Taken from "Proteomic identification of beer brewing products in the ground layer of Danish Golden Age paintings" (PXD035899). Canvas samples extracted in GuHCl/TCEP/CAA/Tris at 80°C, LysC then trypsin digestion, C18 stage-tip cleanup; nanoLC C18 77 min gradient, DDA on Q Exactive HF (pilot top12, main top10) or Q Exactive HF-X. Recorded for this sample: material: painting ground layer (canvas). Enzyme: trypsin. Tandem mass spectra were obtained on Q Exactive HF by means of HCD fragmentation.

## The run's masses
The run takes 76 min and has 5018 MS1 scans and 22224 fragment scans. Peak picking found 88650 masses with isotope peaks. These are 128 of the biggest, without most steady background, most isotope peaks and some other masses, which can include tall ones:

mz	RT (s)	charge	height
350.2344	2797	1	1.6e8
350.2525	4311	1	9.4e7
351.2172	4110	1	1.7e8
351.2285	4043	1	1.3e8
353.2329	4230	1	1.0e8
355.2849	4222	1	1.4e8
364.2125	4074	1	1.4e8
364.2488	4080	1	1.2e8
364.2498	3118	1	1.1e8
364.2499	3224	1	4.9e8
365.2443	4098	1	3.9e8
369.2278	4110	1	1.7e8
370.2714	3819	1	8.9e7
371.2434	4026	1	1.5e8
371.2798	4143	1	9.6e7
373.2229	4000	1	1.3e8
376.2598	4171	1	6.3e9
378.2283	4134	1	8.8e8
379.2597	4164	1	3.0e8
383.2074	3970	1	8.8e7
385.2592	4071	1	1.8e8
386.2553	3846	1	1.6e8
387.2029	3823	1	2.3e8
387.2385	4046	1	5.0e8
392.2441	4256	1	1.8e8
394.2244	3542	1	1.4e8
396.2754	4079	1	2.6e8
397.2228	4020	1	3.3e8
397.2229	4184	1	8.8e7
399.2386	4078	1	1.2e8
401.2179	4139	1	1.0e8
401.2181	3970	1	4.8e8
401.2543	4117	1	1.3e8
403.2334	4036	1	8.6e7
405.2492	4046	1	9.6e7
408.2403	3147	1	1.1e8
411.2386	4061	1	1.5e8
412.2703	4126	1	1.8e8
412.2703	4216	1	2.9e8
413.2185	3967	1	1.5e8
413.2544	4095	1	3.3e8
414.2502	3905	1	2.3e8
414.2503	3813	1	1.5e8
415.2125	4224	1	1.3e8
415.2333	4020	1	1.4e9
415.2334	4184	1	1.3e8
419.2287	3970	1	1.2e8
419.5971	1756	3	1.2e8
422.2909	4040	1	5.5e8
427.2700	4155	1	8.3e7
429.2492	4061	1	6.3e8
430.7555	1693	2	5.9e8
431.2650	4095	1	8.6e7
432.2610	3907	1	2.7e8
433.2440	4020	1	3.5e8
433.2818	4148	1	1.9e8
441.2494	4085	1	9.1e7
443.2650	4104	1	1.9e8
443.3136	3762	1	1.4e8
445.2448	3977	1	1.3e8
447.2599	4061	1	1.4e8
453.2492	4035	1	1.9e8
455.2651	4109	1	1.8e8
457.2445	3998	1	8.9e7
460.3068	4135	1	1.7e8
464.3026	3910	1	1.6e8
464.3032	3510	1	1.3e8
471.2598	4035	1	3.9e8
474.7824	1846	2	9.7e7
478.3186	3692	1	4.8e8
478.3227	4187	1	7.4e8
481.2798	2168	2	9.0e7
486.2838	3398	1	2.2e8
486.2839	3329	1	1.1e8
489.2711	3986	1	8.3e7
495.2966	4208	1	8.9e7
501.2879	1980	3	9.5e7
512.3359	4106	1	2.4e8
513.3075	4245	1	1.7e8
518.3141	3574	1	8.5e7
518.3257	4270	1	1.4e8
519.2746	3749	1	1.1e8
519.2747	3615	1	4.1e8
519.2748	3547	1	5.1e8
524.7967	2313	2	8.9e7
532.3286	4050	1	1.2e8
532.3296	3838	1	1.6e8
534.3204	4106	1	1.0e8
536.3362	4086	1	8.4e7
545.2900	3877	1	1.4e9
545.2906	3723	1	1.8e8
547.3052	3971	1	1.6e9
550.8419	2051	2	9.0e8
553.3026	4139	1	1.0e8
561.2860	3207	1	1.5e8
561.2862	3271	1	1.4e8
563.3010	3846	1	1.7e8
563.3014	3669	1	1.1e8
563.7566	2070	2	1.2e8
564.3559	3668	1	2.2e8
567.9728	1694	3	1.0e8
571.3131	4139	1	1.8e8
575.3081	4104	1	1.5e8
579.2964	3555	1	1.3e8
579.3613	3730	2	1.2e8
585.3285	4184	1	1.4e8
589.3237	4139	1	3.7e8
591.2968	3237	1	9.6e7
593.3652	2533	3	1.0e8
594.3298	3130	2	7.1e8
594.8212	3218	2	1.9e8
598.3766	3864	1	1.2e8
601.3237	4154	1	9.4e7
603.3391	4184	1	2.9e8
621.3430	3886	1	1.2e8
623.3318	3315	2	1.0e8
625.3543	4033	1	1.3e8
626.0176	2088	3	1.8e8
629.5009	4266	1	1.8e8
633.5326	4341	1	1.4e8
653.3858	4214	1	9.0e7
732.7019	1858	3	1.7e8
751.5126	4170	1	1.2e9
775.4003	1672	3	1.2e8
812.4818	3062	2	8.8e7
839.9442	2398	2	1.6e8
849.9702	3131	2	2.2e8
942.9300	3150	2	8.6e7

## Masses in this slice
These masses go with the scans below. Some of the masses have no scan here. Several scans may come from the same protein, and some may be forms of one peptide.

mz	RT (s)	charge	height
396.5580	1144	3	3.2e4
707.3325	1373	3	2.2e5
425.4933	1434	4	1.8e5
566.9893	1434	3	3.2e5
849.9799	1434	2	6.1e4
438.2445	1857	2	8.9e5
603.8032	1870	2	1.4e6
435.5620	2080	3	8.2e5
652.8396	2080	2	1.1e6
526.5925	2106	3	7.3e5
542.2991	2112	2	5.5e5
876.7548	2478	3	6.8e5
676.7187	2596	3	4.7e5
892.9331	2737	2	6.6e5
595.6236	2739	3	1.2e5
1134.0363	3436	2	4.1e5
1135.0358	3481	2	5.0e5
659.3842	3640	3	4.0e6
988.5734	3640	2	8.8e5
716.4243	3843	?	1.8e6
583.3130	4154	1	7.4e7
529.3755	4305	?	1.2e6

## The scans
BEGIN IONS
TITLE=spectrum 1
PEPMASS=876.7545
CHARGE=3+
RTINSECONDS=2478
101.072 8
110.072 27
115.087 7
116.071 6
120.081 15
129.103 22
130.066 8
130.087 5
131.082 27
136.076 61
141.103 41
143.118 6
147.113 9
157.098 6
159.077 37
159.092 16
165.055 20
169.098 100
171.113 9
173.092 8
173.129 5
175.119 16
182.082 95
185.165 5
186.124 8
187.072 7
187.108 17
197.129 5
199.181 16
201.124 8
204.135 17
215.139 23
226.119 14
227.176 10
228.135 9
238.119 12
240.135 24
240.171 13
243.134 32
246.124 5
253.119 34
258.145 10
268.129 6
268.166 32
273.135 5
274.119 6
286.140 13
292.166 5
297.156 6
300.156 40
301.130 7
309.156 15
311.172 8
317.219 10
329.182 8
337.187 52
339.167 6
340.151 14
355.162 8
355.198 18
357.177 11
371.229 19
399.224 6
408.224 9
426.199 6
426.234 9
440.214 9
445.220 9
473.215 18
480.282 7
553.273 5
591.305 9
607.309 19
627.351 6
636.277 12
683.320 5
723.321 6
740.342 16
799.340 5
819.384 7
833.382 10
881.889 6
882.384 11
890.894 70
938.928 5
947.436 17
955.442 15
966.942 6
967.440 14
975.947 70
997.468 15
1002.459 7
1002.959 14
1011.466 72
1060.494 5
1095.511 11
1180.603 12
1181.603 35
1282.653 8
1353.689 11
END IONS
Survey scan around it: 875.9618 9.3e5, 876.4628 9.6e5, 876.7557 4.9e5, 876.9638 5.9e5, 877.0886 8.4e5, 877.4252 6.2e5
Identified fragments: 182.082 y1 +Y; 253.119 y2 +A; 340.151 y3 +S; 607.309 y6 +PAV; 819.384 y21^3+; 173.092 b2 +AT; 473.215 b4 +YH; 636.277 b5 +Y; 799.340 b6 +Y; 955.442 b7 +R; 683.320 b11^2+; 740.342 b12^2+ +N; 833.382 b13^2+ +W; 890.894 b14^2+ +D; 947.436 b15^2+ +L; 975.947 b16^2+ +G; 1011.466 b17^2+ +A; 1095.511 b19^2+ +PA; 881.889 b14-H2O^2+; 882.384 b14-NH3^2+; 938.928 b15-NH3^2+; 966.942 b16-H2O^2+; 967.440 b16-NH3^2+; 1002.459 b17-H2O^2+; 1002.959 b17-NH3^2+; 445.220 a4; 226.119 int. GAP; 240.135 int. APA; 258.145 int. AVS; 268.166 int. PAV; 286.140 int. DLG; 297.156 int. PAQ; 329.182 int. AVSA; 355.198 int. PAVS; 357.177 int. DLGA; 426.234 int. PAVSA; 101.072 Q immonium; 110.072 H immonium; 136.076 Y immonium; 159.092 W immonium
Candidate: ATYHYYRPAQNNWDLGAPAVSAY (high, 99%)
Protein: Wheatwin-1 (PR4A, O64392, Triticum aestivum) (or a close relative)

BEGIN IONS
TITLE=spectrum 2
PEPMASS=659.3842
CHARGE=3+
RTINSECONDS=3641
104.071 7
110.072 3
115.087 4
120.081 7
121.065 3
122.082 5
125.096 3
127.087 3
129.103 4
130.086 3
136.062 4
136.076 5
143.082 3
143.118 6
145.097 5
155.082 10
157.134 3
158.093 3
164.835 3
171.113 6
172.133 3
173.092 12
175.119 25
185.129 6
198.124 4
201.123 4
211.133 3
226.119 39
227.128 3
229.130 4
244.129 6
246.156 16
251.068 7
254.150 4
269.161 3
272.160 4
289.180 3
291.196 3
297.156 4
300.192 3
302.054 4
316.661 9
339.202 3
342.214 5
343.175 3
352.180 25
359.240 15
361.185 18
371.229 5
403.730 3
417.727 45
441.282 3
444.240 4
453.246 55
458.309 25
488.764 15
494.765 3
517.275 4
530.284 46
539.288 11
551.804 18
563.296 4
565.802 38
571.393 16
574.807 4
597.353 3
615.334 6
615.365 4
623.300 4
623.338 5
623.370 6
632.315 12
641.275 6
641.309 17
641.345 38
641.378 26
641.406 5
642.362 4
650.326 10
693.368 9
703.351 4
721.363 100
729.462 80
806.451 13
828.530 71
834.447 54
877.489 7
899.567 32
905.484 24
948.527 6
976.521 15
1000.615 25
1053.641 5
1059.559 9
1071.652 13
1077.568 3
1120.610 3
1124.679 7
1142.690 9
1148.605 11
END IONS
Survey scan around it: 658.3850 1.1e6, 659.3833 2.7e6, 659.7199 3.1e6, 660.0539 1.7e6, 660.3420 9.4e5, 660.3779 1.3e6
Identified fragments: 175.119 y1 +R; 246.156 y2 +A; 359.240 y3 +L; 458.309 y4 +V; 571.393 y5 +L; 729.462 y7 +AS; 828.530 y8 +V; 899.567 y9 +A; 1000.615 y10 +T; 1071.652 y11 +A; 1142.690 y12 +A; 563.296 b5; 650.326 b6 +S; 721.363 b7 +A; 361.185 b7^2+; 834.447 b8 +I; 417.727 b8^2+; 905.484 b9 +A; 453.246 b9^2+; 976.521 b10 +A; 488.764 b10^2+; 1077.568 b11 +T; 539.288 b11^2+; 1148.605 b12 +A; 574.807 b12^2+; 158.093 y1-NH3; 229.130 y2-NH3; 342.214 y3-NH3; 441.282 y4-NH3; 1053.641 y11-H2O; 1124.679 y12-H2O; 632.315 b6-H2O; 316.661 b6-H2O^2+; 703.351 b7-H2O; 352.180 b7-H2O^2+; 444.240 b9-H2O^2+; 1059.559 b11-H2O; 530.284 b11-H2O^2+; 565.802 b12-H2O^2+; 615.334 b13-H2O^2+; 693.368 a7; 806.451 a8; 877.489 a9; 948.527 a10; 1120.610 a12; 115.087 int. AA-CO; 143.082 int. AA; 143.118 int. AV-CO; 145.097 int. AT-CO; 155.082 int. AT-H2O; 157.134 int. AI-CO; 171.113 int. AV; 173.092 int. AT; 185.129 int. AI; 201.123 int. SL; 226.119 int. ATA-H2O; 244.129 int. ATA; 254.150 int. SAI-H2O; 272.160 int. SAI; 300.192 int. SLV; 371.229 int. VASL; 136.076 Y immonium
Candidate: RYATASAIAATAVASLVLAR (high, 99%)
Protein: Large ribosomal subunit protein uL4A (RPL4A, P10664, Saccharomyces cerevisiae) (or a close relative)

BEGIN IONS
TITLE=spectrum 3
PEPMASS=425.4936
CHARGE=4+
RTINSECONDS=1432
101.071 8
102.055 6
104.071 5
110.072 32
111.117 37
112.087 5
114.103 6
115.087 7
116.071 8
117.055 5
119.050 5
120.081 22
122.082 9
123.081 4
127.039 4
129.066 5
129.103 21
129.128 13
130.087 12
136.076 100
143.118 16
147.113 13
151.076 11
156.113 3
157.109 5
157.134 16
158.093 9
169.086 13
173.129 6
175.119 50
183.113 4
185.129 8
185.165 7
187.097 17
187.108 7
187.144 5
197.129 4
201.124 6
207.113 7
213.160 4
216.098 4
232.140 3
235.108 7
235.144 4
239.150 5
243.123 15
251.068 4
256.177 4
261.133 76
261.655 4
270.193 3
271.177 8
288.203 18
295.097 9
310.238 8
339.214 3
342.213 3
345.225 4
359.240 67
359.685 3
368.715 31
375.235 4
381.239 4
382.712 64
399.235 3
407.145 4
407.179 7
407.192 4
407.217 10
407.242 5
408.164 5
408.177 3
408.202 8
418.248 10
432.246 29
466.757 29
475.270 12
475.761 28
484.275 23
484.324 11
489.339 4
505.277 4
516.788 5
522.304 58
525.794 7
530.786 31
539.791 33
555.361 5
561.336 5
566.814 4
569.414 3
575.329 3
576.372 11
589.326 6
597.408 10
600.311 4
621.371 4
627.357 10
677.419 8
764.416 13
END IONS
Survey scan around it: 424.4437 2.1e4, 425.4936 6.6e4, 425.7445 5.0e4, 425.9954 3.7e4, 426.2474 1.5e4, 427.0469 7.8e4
Identified fragments: 175.119 y1 +R; 288.203 y2 +I; 359.240 y3 +A; 522.304 y4 +Y; 261.655 y4^2+; 621.371 y5 +V; 256.177 b2 +VR; 627.357 b7; 764.416 b8 +H; 382.712 b8^2+; 432.246 b9^2+ +V; 475.761 b10^2+ +S; 539.791 b11^2+ +Q; 589.326 b12^2+ +V; 157.109 y1-H2O; 158.093 y1-NH3; 270.193 y2-H2O; 271.177 y2-NH3; 342.213 y3-NH3; 505.277 y4-NH3; 239.150 b2-NH3; 120.081 b2-NH3^2+; 466.757 b10-H2O^2+; 530.786 b11-H2O^2+; 157.134 int. AI-CO; 173.129 int. VT-CO; 183.113 int. VT-H2O; 185.129 int. AI; 187.108 int. VS; 201.124 int. VT; 207.113 int. YA-CO; 216.098 int. SQ; 235.108 int. YA; 101.071 Q immonium; 110.072 H immonium; 112.087 R-NH3 immonium; 136.076 Y immonium
Candidate: VRVTGGGHVSQVYAIR (high, 99%)
Protein: Small ribosomal subunit protein uS9A (RPS16A, P0CX51, Saccharomyces cerevisiae)

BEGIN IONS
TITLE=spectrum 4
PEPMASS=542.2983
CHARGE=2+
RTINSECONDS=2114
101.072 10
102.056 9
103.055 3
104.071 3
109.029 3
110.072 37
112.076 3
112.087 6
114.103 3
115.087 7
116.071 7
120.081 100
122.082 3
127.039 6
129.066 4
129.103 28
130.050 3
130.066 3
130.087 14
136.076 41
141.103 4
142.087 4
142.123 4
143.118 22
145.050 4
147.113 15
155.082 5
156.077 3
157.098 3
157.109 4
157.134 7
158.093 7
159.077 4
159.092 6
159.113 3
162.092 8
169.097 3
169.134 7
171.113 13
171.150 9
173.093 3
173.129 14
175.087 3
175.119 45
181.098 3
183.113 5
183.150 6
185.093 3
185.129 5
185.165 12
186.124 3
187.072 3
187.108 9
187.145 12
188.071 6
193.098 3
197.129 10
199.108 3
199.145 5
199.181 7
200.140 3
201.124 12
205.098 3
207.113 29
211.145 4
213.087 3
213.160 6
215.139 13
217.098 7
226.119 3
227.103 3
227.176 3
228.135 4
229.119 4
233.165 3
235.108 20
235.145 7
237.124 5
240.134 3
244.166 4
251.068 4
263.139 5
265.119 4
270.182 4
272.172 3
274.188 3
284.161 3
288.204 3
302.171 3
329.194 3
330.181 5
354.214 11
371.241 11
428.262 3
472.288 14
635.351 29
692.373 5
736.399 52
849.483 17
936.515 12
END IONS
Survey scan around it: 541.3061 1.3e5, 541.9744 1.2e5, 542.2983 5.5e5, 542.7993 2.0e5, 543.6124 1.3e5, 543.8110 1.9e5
Identified fragments: 175.119 y1 +R; 274.188 y2 +V; 371.241 y3 +P; 472.288 y4 +T; 635.351 y5 +Y; 736.399 y6 +T; 849.483 y7 +I; 936.515 y8 +S; 235.108 b2 +FS; 157.109 y1-H2O; 158.093 y1-NH3; 354.214 y3-NH3; 228.135 y4-NH3^2+; 217.098 b2-H2O; 330.181 b3-H2O; 207.113 a2; 169.134 int. PV-CO; 171.113 int. TP-CO; 173.129 int. SI-CO; 181.098 int. TP-H2O; 183.113 int. SI-H2O; 187.145 int. IT-CO; 197.129 int. PV; 199.108 int. TP; 201.124 int. SI; 215.139 int. IT; 237.124 int. TY-CO; 265.119 int. TY; 284.161 int. SIT-H2O; 302.171 int. SIT; 112.087 R-NH3 immonium; 120.081 F immonium; 136.076 Y immonium
Candidate: FSITYTPVR (high, 99%)
Protein: Small ribosomal subunit protein uS19 (RPS15, Q01855, Saccharomyces cerevisiae)

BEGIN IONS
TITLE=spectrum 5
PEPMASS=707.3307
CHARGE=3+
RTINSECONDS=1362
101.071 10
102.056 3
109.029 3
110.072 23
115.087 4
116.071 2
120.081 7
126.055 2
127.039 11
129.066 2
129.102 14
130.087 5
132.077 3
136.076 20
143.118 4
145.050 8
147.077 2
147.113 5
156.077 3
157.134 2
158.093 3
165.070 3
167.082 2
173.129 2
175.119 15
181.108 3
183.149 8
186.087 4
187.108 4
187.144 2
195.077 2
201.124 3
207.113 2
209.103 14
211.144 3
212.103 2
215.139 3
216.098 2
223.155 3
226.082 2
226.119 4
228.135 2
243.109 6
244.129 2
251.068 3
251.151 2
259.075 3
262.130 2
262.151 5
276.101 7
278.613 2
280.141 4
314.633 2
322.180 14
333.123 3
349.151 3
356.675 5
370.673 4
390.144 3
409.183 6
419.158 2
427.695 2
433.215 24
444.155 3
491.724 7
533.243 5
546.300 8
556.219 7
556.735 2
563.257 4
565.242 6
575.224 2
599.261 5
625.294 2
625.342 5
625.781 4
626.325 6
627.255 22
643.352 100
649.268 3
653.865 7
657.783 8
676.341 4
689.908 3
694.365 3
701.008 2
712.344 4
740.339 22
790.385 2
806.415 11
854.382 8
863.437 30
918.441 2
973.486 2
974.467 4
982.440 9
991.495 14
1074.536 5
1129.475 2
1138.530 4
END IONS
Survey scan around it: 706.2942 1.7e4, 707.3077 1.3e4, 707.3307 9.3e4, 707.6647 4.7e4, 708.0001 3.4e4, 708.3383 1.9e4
Identified fragments: 175.119 y1 +R; 262.151 y2 +S; 433.215 y4 +GN; 546.300 y5 +I; 643.352 y6 +P; 322.180 y6^2+; 806.415 y7 +Y; 863.437 y8 +G; 991.495 y9 +Q; 1138.530 y10 +M[Oxidation]; 209.103 b2 +HA; 280.141 b3 +A; 409.183 b4 +E; 556.219 b5 +M[Oxidation]; 278.613 b5^2+; 627.255 b6 +A; 740.339 b7 +I; 370.673 b7^2+; 854.382 b8 +N; 427.695 b8^2+; 982.440 b9 +Q; 491.724 b9^2+; 1129.475 b10 +M[Oxidation]; 565.242 b10^2+; 657.783 b12^2+ +QG; 158.093 y1-NH3; 625.342 y6-H2O; 626.325 y6-NH3; 973.486 y9-H2O; 974.467 y9-NH3; 1074.536 y10-CH4SO; 262.130 b3-H2O; 563.257 b6-CH4SO; 676.341 b7-CH4SO; 790.385 b8-CH4SO; 918.441 b9-CH4SO; 649.268 b12-NH3^2+; 181.108 a2; 599.261 a6; 712.344 a7; 183.149 int. PI-CO; 186.087 int. QG; 211.144 int. PI; 228.135 int. IN; 243.109 int. NQ; 276.101 int. QM[Oxidation]; 333.123 int. M[Oxidation]QG; 349.151 int. QGY; 390.144 int. NQM[Oxidation]; 419.158 int. AAEM[Oxidation]; 101.071 Q immonium; 102.056 E immonium; 110.072 H immonium; 136.076 Y immonium
Candidate: HAAEM[Oxidation]AINQM[Oxidation]QGYPIGNSR (high, 99%)
Protein: Predicted protein (F2EA97, Hordeum vulgare)

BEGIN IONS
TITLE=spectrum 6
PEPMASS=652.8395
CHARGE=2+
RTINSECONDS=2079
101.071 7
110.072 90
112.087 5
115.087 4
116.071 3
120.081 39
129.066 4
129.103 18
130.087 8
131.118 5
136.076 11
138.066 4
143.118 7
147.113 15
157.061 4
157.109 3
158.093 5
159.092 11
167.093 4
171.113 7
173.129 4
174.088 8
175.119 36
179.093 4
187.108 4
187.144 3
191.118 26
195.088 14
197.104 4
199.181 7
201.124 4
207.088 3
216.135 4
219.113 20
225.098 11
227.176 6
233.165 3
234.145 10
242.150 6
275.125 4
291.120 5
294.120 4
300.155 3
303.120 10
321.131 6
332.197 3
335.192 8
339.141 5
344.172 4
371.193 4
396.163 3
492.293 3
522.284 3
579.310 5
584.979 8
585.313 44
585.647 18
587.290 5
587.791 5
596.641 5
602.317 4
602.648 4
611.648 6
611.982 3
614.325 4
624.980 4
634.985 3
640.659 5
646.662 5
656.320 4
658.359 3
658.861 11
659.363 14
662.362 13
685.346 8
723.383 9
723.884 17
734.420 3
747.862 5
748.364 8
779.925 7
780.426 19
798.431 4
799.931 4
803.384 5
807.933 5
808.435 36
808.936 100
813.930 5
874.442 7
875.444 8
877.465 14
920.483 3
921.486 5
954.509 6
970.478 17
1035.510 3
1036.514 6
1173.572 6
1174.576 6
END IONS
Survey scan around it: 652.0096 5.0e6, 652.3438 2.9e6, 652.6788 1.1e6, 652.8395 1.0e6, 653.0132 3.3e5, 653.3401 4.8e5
Identified fragments: 147.113 y1 +K; 234.145 y2 +S; 335.192 y3 +T; 522.284 b4; 685.346 b5 +Y; 798.431 b6 +L; 970.478 b8 +GD; 129.103 y1-H2O; 130.087 y1-NH3; 216.135 y2-H2O; 602.317 y6-H2O; 780.426 b6-H2O; 112.087 R-NH3 immonium; 120.081 F immonium; 136.076 Y immonium
Candidate: RFAFYLGDTSK (high, 99%)
Protein: Saccharopepsin (PEP4, P07267, Saccharomyces cerevisiae)

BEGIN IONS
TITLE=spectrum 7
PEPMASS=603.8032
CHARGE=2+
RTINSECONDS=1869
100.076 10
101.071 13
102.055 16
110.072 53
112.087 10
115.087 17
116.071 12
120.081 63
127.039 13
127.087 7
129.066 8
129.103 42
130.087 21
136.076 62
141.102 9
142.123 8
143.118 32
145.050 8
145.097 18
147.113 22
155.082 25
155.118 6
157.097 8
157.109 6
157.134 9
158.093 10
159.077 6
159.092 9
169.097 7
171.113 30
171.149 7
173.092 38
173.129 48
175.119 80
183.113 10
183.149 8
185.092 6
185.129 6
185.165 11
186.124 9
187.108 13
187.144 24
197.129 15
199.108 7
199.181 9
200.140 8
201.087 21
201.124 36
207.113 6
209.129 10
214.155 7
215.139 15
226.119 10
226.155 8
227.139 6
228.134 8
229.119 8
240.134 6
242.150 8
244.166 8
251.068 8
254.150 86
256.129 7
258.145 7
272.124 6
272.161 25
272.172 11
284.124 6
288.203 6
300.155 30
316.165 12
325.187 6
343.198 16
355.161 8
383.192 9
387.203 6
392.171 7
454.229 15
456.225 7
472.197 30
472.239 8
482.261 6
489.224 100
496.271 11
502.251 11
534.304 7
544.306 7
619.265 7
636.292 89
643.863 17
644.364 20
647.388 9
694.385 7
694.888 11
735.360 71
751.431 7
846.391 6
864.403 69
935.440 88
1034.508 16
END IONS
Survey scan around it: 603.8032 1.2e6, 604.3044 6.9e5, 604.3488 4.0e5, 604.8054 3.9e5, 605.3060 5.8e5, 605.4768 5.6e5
Identified fragments: 175.119 y1 +R; 392.171 y3 +GC[Carbamidomethyl]; 489.224 y4 +P; 636.292 y5 +F; 735.360 y6 +V; 864.403 y7 +E; 935.440 y8 +A; 1034.508 y9 +V; 173.092 b2 +AT; 272.161 b3 +V; 343.198 b4 +A; 472.239 b5 +E; 157.109 y1-H2O; 158.093 y1-NH3; 472.197 y4-NH3; 619.265 y5-NH3; 846.391 y7-H2O; 155.082 b2-H2O; 254.150 b3-H2O; 325.187 b4-H2O; 454.229 b5-H2O; 145.097 a2; 244.166 a3; 143.118 int. VA-CO; 171.113 int. VA; 173.129 int. TV-CO; 183.113 int. TV-H2O; 201.087 int. AE; 201.124 int. TV; 229.119 int. EV; 300.155 int. VAE; 102.055 E immonium; 112.087 R-NH3 immonium; 120.081 F immonium
Candidate: ATVAEVFPGC[Carbamidomethyl]R (high, 99%)
Protein: Alpha-amylase inhibitor BMAI-1 (IAM1, P16968, Hordeum vulgare)

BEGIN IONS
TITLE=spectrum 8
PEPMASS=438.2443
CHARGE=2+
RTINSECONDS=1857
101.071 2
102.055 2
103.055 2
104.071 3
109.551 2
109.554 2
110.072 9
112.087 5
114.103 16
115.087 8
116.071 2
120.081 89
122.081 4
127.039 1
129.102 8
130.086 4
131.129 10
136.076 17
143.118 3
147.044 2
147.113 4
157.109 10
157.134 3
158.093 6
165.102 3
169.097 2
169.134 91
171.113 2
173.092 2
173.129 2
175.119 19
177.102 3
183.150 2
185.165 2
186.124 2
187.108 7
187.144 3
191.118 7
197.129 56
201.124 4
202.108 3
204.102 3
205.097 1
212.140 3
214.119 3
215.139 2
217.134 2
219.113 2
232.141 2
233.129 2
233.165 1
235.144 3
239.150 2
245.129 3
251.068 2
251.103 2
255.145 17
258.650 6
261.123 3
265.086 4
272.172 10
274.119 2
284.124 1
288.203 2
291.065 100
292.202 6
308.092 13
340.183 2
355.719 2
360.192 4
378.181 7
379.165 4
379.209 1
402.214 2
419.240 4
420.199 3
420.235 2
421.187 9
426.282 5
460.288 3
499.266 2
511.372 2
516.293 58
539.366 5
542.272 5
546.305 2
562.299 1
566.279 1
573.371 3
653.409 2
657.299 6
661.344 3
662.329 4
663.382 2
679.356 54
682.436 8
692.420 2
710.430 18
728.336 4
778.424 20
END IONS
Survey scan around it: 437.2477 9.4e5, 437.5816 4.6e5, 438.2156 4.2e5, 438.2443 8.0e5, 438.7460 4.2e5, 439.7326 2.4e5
Identified fragments: 175.119 y1 +R; 272.172 y2 +P; 419.240 y3 +F; 516.293 y4 +P; 258.650 y4^2+; 679.356 y5 +Y; 340.183 y5^2+; 778.424 y6 +V; 197.129 b2 +PV; 360.192 b3 +Y; 157.109 y1-H2O; 158.093 y1-NH3; 255.145 y2-NH3; 402.214 y3-NH3; 499.266 y4-NH3; 662.329 y5-NH3; 169.134 a2; 217.134 int. PF-CO; 233.129 int. YP-CO; 245.129 int. PF; 261.123 int. YP; 112.087 R-NH3 immonium; 120.081 F immonium; 136.076 Y immonium
Candidate: PVYPFPR (high, 99%)
Protein: Alpha-amylase inhibitor BMAI-1 (IAM1, P16968, Hordeum vulgare)

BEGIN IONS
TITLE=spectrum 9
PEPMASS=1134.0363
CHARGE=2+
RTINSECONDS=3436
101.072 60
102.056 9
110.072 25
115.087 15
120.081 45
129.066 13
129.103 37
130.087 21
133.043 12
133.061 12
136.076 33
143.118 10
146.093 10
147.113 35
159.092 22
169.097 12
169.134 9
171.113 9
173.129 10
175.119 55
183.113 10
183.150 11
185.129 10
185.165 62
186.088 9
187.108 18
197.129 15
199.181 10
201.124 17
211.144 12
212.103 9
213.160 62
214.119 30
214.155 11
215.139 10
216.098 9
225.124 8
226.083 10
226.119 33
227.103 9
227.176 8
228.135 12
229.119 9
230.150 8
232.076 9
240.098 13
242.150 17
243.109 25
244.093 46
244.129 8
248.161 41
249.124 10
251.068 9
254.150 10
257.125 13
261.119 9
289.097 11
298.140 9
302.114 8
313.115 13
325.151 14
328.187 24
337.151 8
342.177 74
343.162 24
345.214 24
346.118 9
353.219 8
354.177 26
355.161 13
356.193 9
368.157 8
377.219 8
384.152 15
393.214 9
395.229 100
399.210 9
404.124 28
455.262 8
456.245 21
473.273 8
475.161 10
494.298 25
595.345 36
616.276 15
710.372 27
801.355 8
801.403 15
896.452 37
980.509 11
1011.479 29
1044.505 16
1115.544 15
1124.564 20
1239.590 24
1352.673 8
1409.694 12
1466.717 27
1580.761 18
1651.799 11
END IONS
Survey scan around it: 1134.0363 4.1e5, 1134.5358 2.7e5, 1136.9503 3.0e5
Identified fragments: 147.113 y1 +K; 248.161 y2 +T; 395.229 y3 +F; 494.298 y4 +V; 595.345 y5 +T; 710.372 y6 +D; 896.452 y7 +W; 1011.479 y8 +D; 1124.564 y9 +L; 1239.590 y10 +D; 1352.673 y11 +L; 1409.694 y12 +G; 1466.717 y13 +G; 1580.761 y14 +N; 1651.799 y15 +A; 213.160 b2 +IV; 328.187 b3 +D; 456.245 b4 +Q; 616.276 b5 +C[Carbamidomethyl]; 801.355 b7 +AN; 129.103 y1-H2O; 130.087 y1-NH3; 230.150 y2-H2O; 377.219 y3-H2O; 185.165 a2; 228.135 int. GGL; 243.109 int. ANG; 342.177 int. NGGL; 343.162 int. VDQ; 346.118 int. C[Carbamidomethyl]AN; 404.124 int. DQC[Carbamidomethyl]; 475.161 int. DQC[Carbamidomethyl]A; 101.072 Q immonium; 120.081 F immonium; 133.043 C(cam) immonium; 159.092 W immonium
Candidate: IVDQC[Carbamidomethyl]ANGGLDLDWDTVFTK (fairly high, 90%)
Protein: Wheatwin-1 (PR4A, O64392, Triticum aestivum) (or a close relative)

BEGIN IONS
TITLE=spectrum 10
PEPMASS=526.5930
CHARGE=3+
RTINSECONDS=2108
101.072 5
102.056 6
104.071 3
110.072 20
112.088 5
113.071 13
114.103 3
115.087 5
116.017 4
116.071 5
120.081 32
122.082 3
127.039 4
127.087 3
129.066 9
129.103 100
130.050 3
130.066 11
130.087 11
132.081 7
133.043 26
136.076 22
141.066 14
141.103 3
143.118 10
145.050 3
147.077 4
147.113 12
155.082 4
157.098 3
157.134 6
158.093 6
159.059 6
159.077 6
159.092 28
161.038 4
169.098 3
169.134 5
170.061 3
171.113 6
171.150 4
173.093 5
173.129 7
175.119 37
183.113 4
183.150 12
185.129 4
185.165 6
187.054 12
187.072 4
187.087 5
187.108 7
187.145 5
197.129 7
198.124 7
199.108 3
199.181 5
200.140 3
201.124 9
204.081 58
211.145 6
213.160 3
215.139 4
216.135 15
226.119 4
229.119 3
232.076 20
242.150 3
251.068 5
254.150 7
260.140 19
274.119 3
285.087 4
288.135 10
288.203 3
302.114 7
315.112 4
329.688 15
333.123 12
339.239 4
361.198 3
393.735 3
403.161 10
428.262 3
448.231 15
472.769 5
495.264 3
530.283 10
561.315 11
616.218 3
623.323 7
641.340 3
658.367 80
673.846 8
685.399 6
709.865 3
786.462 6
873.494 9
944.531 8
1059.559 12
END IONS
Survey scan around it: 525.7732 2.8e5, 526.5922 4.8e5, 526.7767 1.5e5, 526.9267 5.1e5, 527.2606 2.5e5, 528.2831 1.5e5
Identified fragments: 175.119 y1 +R; 361.198 y2 +W; 448.231 y3 +S; 561.315 y4 +L; 658.367 y5 +P; 329.688 y5^2+; 786.462 y6 +K; 393.735 y6^2+; 873.494 y7 +S; 944.531 y8 +A; 472.769 y8^2+; 1059.559 y9 +D; 530.283 y9^2+; 623.323 y10^2+ +W; 673.846 y11^2+ +T; 232.076 b2 +C[Carbamidomethyl]A; 333.123 b3 +T; 158.093 y1-NH3; 641.340 y5-NH3; 315.112 b3-H2O; 616.218 b5-H2O; 133.043 a1; 204.081 a2; 339.239 int. KPL; 403.161 int. TWD; 112.088 R-NH3 immonium; 159.092 W immonium
Candidate: C[Carbamidomethyl]ATWDASKPLSWR (high, 99%)
Protein: Wheatwin-1 (PR4A, O64392, Triticum aestivum) (or a close relative)

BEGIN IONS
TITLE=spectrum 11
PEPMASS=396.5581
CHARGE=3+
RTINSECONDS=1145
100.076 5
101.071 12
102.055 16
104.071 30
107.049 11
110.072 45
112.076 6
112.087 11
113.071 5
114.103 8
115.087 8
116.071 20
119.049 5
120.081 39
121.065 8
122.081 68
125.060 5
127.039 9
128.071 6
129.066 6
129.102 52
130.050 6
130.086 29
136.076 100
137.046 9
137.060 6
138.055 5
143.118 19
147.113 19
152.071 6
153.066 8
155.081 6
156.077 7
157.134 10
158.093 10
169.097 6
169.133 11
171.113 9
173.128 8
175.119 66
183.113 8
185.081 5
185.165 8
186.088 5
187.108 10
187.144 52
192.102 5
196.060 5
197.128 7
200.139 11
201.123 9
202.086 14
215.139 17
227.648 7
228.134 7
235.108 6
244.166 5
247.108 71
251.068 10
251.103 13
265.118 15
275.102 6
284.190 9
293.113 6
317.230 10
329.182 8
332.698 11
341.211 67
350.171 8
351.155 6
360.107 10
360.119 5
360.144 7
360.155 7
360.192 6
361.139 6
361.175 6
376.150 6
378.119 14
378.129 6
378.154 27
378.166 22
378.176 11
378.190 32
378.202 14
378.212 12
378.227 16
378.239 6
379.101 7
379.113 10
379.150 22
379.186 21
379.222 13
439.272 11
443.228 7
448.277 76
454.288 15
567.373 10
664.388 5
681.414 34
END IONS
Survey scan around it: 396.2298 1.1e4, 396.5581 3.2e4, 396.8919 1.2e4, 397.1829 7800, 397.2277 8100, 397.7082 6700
Identified fragments: 175.119 y1 +R; 317.230 y2 +K[Methyl]; 454.288 y3 +H; 227.648 y3^2+; 567.373 y4 +I; 284.190 y4^2+; 681.414 y5 +N; 341.211 y5^2+; 448.277 y7^2+ +TI; 293.113 b2 +EY; 158.093 y1-NH3; 664.388 y5-NH3; 332.698 y5-NH3^2+; 439.272 y7-H2O^2+; 275.102 b2-H2O; 376.150 b3-H2O; 102.055 a1; 265.118 a2; 329.182 int. TIN; 360.192 int. YTI-H2O; 378.202 int. YTI; 110.072 H immonium; 112.087 R-NH3 immonium; 136.076 Y immonium
Candidate: EYTINIHK[Methyl]R (low, 45%); or EYTINLHK[Methyl]R (low, 45%)
Protein: Large ribosomal subunit protein eL31A (RPL31A, P0C2H8, Saccharomyces cerevisiae) (or a close relative)

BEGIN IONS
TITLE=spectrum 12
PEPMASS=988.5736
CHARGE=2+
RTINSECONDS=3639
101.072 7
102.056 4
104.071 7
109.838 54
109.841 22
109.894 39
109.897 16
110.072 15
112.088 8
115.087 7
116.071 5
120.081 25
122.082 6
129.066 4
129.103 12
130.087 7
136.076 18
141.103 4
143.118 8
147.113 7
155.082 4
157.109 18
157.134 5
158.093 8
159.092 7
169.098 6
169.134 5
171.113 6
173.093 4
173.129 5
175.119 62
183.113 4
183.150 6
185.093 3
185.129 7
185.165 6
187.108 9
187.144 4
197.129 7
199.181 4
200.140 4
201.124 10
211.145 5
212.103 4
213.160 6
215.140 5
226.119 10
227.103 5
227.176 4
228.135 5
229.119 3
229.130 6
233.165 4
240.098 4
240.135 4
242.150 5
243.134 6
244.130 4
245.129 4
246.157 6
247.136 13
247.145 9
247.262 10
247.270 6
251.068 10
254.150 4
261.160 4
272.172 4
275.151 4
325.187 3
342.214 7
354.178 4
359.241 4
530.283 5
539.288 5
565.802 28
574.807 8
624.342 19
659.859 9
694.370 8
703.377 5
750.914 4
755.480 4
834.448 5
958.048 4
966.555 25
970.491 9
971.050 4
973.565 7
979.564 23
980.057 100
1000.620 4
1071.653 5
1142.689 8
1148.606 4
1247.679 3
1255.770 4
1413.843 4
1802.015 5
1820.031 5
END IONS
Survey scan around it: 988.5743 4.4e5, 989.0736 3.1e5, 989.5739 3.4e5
The same neutral mass as scan 2, in a different charge state and at about the same time. Shared peaks include that scan's b12, b12^2+, y1, y2, y3, y10, y11 and y12.
Identified fragments: 175.119 y1 +R; 246.157 y2 +A; 359.241 y3 +L; 1000.620 y10; 1071.653 y11 +A; 1142.689 y12 +A; 1255.770 y13 +I; 1413.843 y15 +SA; 1820.031 y19; 834.448 b8; 539.288 b11^2+ +AAT; 1148.606 b12 +A; 574.807 b12^2+; 1247.679 b13 +V; 624.342 b13^2+; 659.859 b14^2+ +A; 703.377 b15^2+ +S; 1802.015 b19; 157.109 y1-H2O; 158.093 y1-NH3; 229.130 y2-NH3; 342.214 y3-NH3; 530.283 b11-H2O^2+; 565.802 b12-H2O^2+; 694.370 b15-H2O^2+; 750.914 b16-H2O^2+; 979.564 parent-H2O^2+; 980.057 parent-NH3^2+; 226.119 int. ATA-H2O; 242.150 int. AVA; 244.130 int. ATA; 112.088 R-NH3 immonium; 136.076 Y immonium
Candidate: RYATASAIAATAVASLVLAR (high, 99%)
Protein: Large ribosomal subunit protein uL4A (RPL4A, P10664, Saccharomyces cerevisiae) (or a close relative)

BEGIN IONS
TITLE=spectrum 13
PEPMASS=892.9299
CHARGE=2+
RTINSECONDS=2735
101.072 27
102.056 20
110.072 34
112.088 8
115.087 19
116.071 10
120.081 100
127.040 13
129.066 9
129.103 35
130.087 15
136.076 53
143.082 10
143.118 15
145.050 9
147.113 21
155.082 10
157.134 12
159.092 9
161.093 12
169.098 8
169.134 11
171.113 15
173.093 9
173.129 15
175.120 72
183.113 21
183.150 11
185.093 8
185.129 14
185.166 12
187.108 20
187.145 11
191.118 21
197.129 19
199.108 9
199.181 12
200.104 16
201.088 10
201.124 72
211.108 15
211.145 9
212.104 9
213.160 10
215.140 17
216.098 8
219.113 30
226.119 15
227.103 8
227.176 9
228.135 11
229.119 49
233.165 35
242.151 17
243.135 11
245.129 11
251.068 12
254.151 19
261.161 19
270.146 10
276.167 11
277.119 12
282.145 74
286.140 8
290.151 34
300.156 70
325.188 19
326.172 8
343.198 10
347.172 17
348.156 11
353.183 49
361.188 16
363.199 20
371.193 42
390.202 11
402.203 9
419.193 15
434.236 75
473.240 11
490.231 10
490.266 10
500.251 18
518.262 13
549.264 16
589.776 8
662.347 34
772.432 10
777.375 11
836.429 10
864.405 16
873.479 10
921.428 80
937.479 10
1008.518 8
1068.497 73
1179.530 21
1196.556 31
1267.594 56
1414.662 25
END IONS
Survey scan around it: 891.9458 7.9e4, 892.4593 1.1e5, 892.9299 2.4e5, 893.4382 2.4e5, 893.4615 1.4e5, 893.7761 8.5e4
Identified fragments: 175.120 y1 +R; 276.167 y2 +T; 1196.556 y11; 1267.594 y12 +A; 1414.662 y13 +F; 229.119 b2 +EV; 300.156 b3 +A; 371.193 b4 +A; 518.262 b5 +F; 1179.530 y11-NH3; 589.776 y11-H2O^2+; 211.108 b2-H2O; 282.145 b3-H2O; 353.183 b4-H2O; 500.251 b5-H2O; 102.056 a1; 201.124 a2; 343.198 a4; 490.266 a5; 242.151 int. VAA; 290.151 int. AAF; 361.188 int. AAFA; 101.072 Q immonium; 112.088 R-NH3 immonium; 120.081 F immonium
Candidate: EVAAFASFGSDLDQATR (fairly high, 90%)
Protein: ATP synthase subunit alpha (F2DBC9, Hordeum vulgare)

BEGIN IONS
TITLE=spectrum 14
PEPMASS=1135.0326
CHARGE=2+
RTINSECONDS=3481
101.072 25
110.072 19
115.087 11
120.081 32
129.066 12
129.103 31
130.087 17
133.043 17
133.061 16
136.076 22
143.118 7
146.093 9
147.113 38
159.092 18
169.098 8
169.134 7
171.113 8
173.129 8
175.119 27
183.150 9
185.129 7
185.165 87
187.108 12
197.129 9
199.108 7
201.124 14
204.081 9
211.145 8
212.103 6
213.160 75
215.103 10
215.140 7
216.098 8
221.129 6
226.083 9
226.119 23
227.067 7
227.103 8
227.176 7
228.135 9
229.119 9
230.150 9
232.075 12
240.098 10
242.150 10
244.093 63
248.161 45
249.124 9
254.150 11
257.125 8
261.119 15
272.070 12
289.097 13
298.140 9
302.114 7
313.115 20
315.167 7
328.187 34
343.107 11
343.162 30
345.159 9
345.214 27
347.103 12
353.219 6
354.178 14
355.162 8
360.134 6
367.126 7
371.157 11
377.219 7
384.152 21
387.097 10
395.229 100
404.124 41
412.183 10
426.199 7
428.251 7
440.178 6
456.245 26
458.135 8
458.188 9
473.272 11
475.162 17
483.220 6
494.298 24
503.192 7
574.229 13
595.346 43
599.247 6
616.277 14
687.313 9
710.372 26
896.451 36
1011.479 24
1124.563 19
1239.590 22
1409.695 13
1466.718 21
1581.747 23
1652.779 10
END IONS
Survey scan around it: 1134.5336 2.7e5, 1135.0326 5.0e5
Identified fragments: 147.113 y1 +K; 248.161 y2 +T; 395.229 y3 +F; 494.298 y4 +V; 595.346 y5 +T; 710.372 y6 +D; 896.451 y7 +W; 1011.479 y8 +D; 1124.563 y9 +L; 1239.590 y10 +D; 1409.695 y12 +GL; 1466.718 y13 +G; 1581.747 y14 +N[Deamidated]; 1652.779 y15 +A; 213.160 b2 +IV; 328.187 b3 +D; 456.245 b4 +Q; 616.277 b5 +C[Carbamidomethyl]; 687.313 b6 +A; 129.103 y1-H2O; 130.087 y1-NH3; 230.150 y2-H2O; 377.219 y3-H2O; 599.247 b5-NH3; 185.165 a2; 428.251 a4; 143.118 int. GL-CO; 171.113 int. GL; 173.129 int. TV-CO; 187.108 int. VD-CO; 201.124 int. TV; 204.081 int. C[Carbamidomethyl]A-CO; 215.103 int. VD; 216.098 int. DQ-CO; 221.129 int. FT-CO; 228.135 int. GGL; 229.119 int. LD; 232.075 int. C[Carbamidomethyl]A; 244.093 int. DQ; 249.124 int. FT; 289.097 int. QC[Carbamidomethyl]; 302.114 int. DW; 343.162 int. VDQ; 347.103 int. C[Carbamidomethyl]AN[Deamidated]; 360.134 int. QC[Carbamidomethyl]A; 404.124 int. DQC[Carbamidomethyl]; 475.162 int. DQC[Carbamidomethyl]A; 503.192 int. VDQC[Carbamidomethyl]; 101.072 Q immonium; 120.081 F immonium; 133.043 C(cam) immonium; 159.092 W immonium
Candidate: IVDQC[Carbamidomethyl]AN[Deamidated]GGLDLDWDTVFTK with an M+1 precursor (fairly high, 90%)
Protein: Wheatwin-1 (PR4A, O64392, Triticum aestivum) (or a close relative)

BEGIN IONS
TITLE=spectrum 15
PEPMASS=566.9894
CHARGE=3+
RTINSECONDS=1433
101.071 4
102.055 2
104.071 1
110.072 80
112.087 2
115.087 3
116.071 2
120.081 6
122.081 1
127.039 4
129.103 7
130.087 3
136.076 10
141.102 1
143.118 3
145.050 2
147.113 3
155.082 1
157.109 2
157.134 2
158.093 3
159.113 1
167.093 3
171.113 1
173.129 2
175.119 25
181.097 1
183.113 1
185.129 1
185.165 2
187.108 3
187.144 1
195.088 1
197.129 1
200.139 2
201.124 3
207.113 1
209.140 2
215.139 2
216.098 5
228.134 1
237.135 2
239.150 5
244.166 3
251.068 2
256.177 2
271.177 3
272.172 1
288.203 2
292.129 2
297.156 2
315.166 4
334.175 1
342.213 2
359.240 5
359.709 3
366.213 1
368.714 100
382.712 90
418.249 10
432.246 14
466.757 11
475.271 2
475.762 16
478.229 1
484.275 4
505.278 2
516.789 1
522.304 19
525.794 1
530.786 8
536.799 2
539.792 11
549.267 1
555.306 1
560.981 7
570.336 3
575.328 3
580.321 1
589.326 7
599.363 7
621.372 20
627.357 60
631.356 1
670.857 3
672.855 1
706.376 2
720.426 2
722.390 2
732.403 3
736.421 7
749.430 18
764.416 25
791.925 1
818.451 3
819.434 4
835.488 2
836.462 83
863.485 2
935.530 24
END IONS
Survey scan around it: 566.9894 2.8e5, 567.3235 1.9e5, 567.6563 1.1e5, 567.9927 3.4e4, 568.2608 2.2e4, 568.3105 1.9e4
The same neutral mass as scan 3, in a different charge state and at about the same time. Shared peaks include scan 3's b10^2+, b11^2+, b12^2+, y1, y2, y3, y4 and y5.
Identified fragments: 175.119 y1 +R; 288.203 y2 +I; 359.240 y3 +A; 522.304 y4 +Y; 621.372 y5 +V; 749.430 y6 +Q; 836.462 y7 +S; 935.530 y8 +V; 536.799 y9^2+ +H; 672.855 y13^2+; 722.390 y14^2+ +V; 256.177 b2 +VR; 570.336 b6; 627.357 b7 +G; 764.416 b8 +H; 382.712 b8^2+; 863.485 b9 +V; 432.246 b9^2+; 475.762 b10^2+ +S; 539.792 b11^2+ +Q; 589.326 b12^2+ +V; 670.857 b13^2+ +Y; 706.376 b14^2+ +A; 157.109 y1-H2O; 158.093 y1-NH3; 271.177 y2-NH3; 342.213 y3-NH3; 505.278 y4-NH3; 732.403 y6-NH3; 818.451 y7-H2O; 819.434 y7-NH3; 791.925 y15-NH3^2+; 239.150 b2-NH3; 120.081 b2-NH3^2+; 466.757 b10-H2O^2+; 530.786 b11-H2O^2+; 580.321 b12-H2O^2+; 599.363 a7; 736.421 a8; 835.488 a9; 560.981 parent-H2O^3+; 157.134 int. AI-CO; 159.113 int. VS-CO; 167.093 int. GH-CO; 173.129 int. VT-CO; 183.113 int. VT-H2O; 185.129 int. AI; 187.108 int. VS; 195.088 int. GH; 200.139 int. QV-CO; 201.124 int. VT; 209.140 int. HV-CO; 216.098 int. SQ; 228.134 int. QV; 237.135 int. HV; 297.156 int. VSQ-H2O; 315.166 int. VSQ; 334.175 int. VYA; 478.229 int. SQVY; 101.071 Q immonium; 110.072 H immonium; 112.087 R-NH3 immonium; 136.076 Y immonium
Candidate: VRVTGGGHVSQVYAIR (high, 99%)
Protein: Small ribosomal subunit protein uS9A (RPS16A, P0CX51, Saccharomyces cerevisiae)

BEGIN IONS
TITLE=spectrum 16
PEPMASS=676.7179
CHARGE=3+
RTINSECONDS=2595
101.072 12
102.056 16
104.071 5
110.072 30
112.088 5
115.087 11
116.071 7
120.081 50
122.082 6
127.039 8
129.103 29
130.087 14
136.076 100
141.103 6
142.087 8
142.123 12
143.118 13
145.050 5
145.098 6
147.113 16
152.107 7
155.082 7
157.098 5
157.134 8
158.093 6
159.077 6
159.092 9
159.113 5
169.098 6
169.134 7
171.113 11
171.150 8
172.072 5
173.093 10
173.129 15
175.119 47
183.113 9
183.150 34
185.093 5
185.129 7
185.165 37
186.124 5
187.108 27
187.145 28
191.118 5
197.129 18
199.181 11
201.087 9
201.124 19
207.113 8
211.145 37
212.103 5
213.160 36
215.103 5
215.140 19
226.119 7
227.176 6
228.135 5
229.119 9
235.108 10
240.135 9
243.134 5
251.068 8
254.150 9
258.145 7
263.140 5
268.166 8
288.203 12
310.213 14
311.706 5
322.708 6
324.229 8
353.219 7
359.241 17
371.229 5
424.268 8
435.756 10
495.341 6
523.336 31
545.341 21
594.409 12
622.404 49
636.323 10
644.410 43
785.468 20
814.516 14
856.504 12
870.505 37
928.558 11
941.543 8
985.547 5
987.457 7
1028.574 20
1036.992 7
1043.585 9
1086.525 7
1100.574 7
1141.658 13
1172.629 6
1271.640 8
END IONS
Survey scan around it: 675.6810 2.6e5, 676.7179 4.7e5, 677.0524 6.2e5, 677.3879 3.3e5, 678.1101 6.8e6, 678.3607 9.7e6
Identified fragments: 175.119 y1 +R; 288.203 y2 +L; 359.241 y3 +A; 545.341 y4 +K[Carboxymethyl]; 644.410 y5 +V; 322.708 y5^2+; 814.516 y7 +GI; 928.558 y8 +N; 1043.585 y9 +D; 1172.629 y10 +E; 424.268 b4; 523.336 b5 +V; 622.404 b6 +V; 311.706 b6^2+; 785.468 b7 +Y; 856.504 b8 +A; 985.547 b9 +E; 1100.574 b10 +D; 1271.640 b12 +NG; 636.323 b12^2+; 158.093 y1-NH3; 495.341 a5; 594.409 a6; 268.166 int. GPL; 310.213 int. PLV; 371.229 int. K[Carboxymethyl]AL; 102.056 E immonium; 112.088 R-NH3 immonium; 136.076 Y immonium
Candidate: RGPLVVYAEDNGIVK[Carboxymethyl]ALR (medium, 75%)
Protein: Large ribosomal subunit protein uL4A (RPL4A, P10664, Saccharomyces cerevisiae) (or a close relative), if the peptide is right

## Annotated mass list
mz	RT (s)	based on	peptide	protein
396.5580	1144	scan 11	EYTINIHK[Methyl]R (I or L uncertain)	RPL31A (or a close relative)
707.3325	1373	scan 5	HAAEM[Oxidation]AINQM[Oxidation]QGYPIGNSR	Predicted protein (F2EA97)
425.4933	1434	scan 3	VRVTGGGHVSQVYAIR	RPS16A
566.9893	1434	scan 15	VRVTGGGHVSQVYAIR	RPS16A
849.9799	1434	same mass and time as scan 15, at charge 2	VRVTGGGHVSQVYAIR	RPS16A
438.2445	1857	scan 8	PVYPFPR	IAM1
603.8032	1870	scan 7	ATVAEVFPGC[Carbamidomethyl]R	IAM1
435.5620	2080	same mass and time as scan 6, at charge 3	RFAFYLGDTSK	PEP4
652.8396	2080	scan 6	RFAFYLGDTSK	PEP4
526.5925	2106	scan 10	C[Carbamidomethyl]ATWDASKPLSWR	PR4A (or a close relative)
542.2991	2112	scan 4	FSITYTPVR	RPS15
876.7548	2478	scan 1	ATYHYYRPAQNNWDLGAPAVSAY	PR4A (or a close relative)
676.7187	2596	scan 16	RGPLVVYAEDNGIVK[Carboxymethyl]ALR (uncertain)	RPL4A (or a close relative), if the peptide is right
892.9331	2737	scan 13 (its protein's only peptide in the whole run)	EVAAFASFGSDLDQATR	ATP synthase subunit alpha (F2DBC9) (rests on one peptide)
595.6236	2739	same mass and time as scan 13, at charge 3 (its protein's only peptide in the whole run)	EVAAFASFGSDLDQATR	ATP synthase subunit alpha (F2DBC9) (rests on one peptide)
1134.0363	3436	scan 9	IVDQC[Carbamidomethyl]ANGGLDLDWDTVFTK	PR4A (or a close relative)
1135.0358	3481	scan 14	IVDQC[Carbamidomethyl]AN[Deamidated]GGLDLDWDTVFTK with an M+1 precursor	PR4A (or a close relative)
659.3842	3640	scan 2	RYATASAIAATAVASLVLAR	RPL4A (or a close relative)
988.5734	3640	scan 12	RYATASAIAATAVASLVLAR	RPL4A (or a close relative)
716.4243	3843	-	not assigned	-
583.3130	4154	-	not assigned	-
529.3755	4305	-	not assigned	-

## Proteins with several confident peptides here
- Scans 1, 9, 10 and 14: 3 peptides of Wheatwin-1 (PR4A, O64392, Triticum aestivum). These scans cover residues 29-64 and 103-122 of its 146 residues. Each could also come from a close relative.
- Scans 7 and 8: 2 peptides of Alpha-amylase inhibitor BMAI-1 (IAM1, P16968, Hordeum vulgare). These scans cover residues 27-33 and 92-102 of its 146 residues.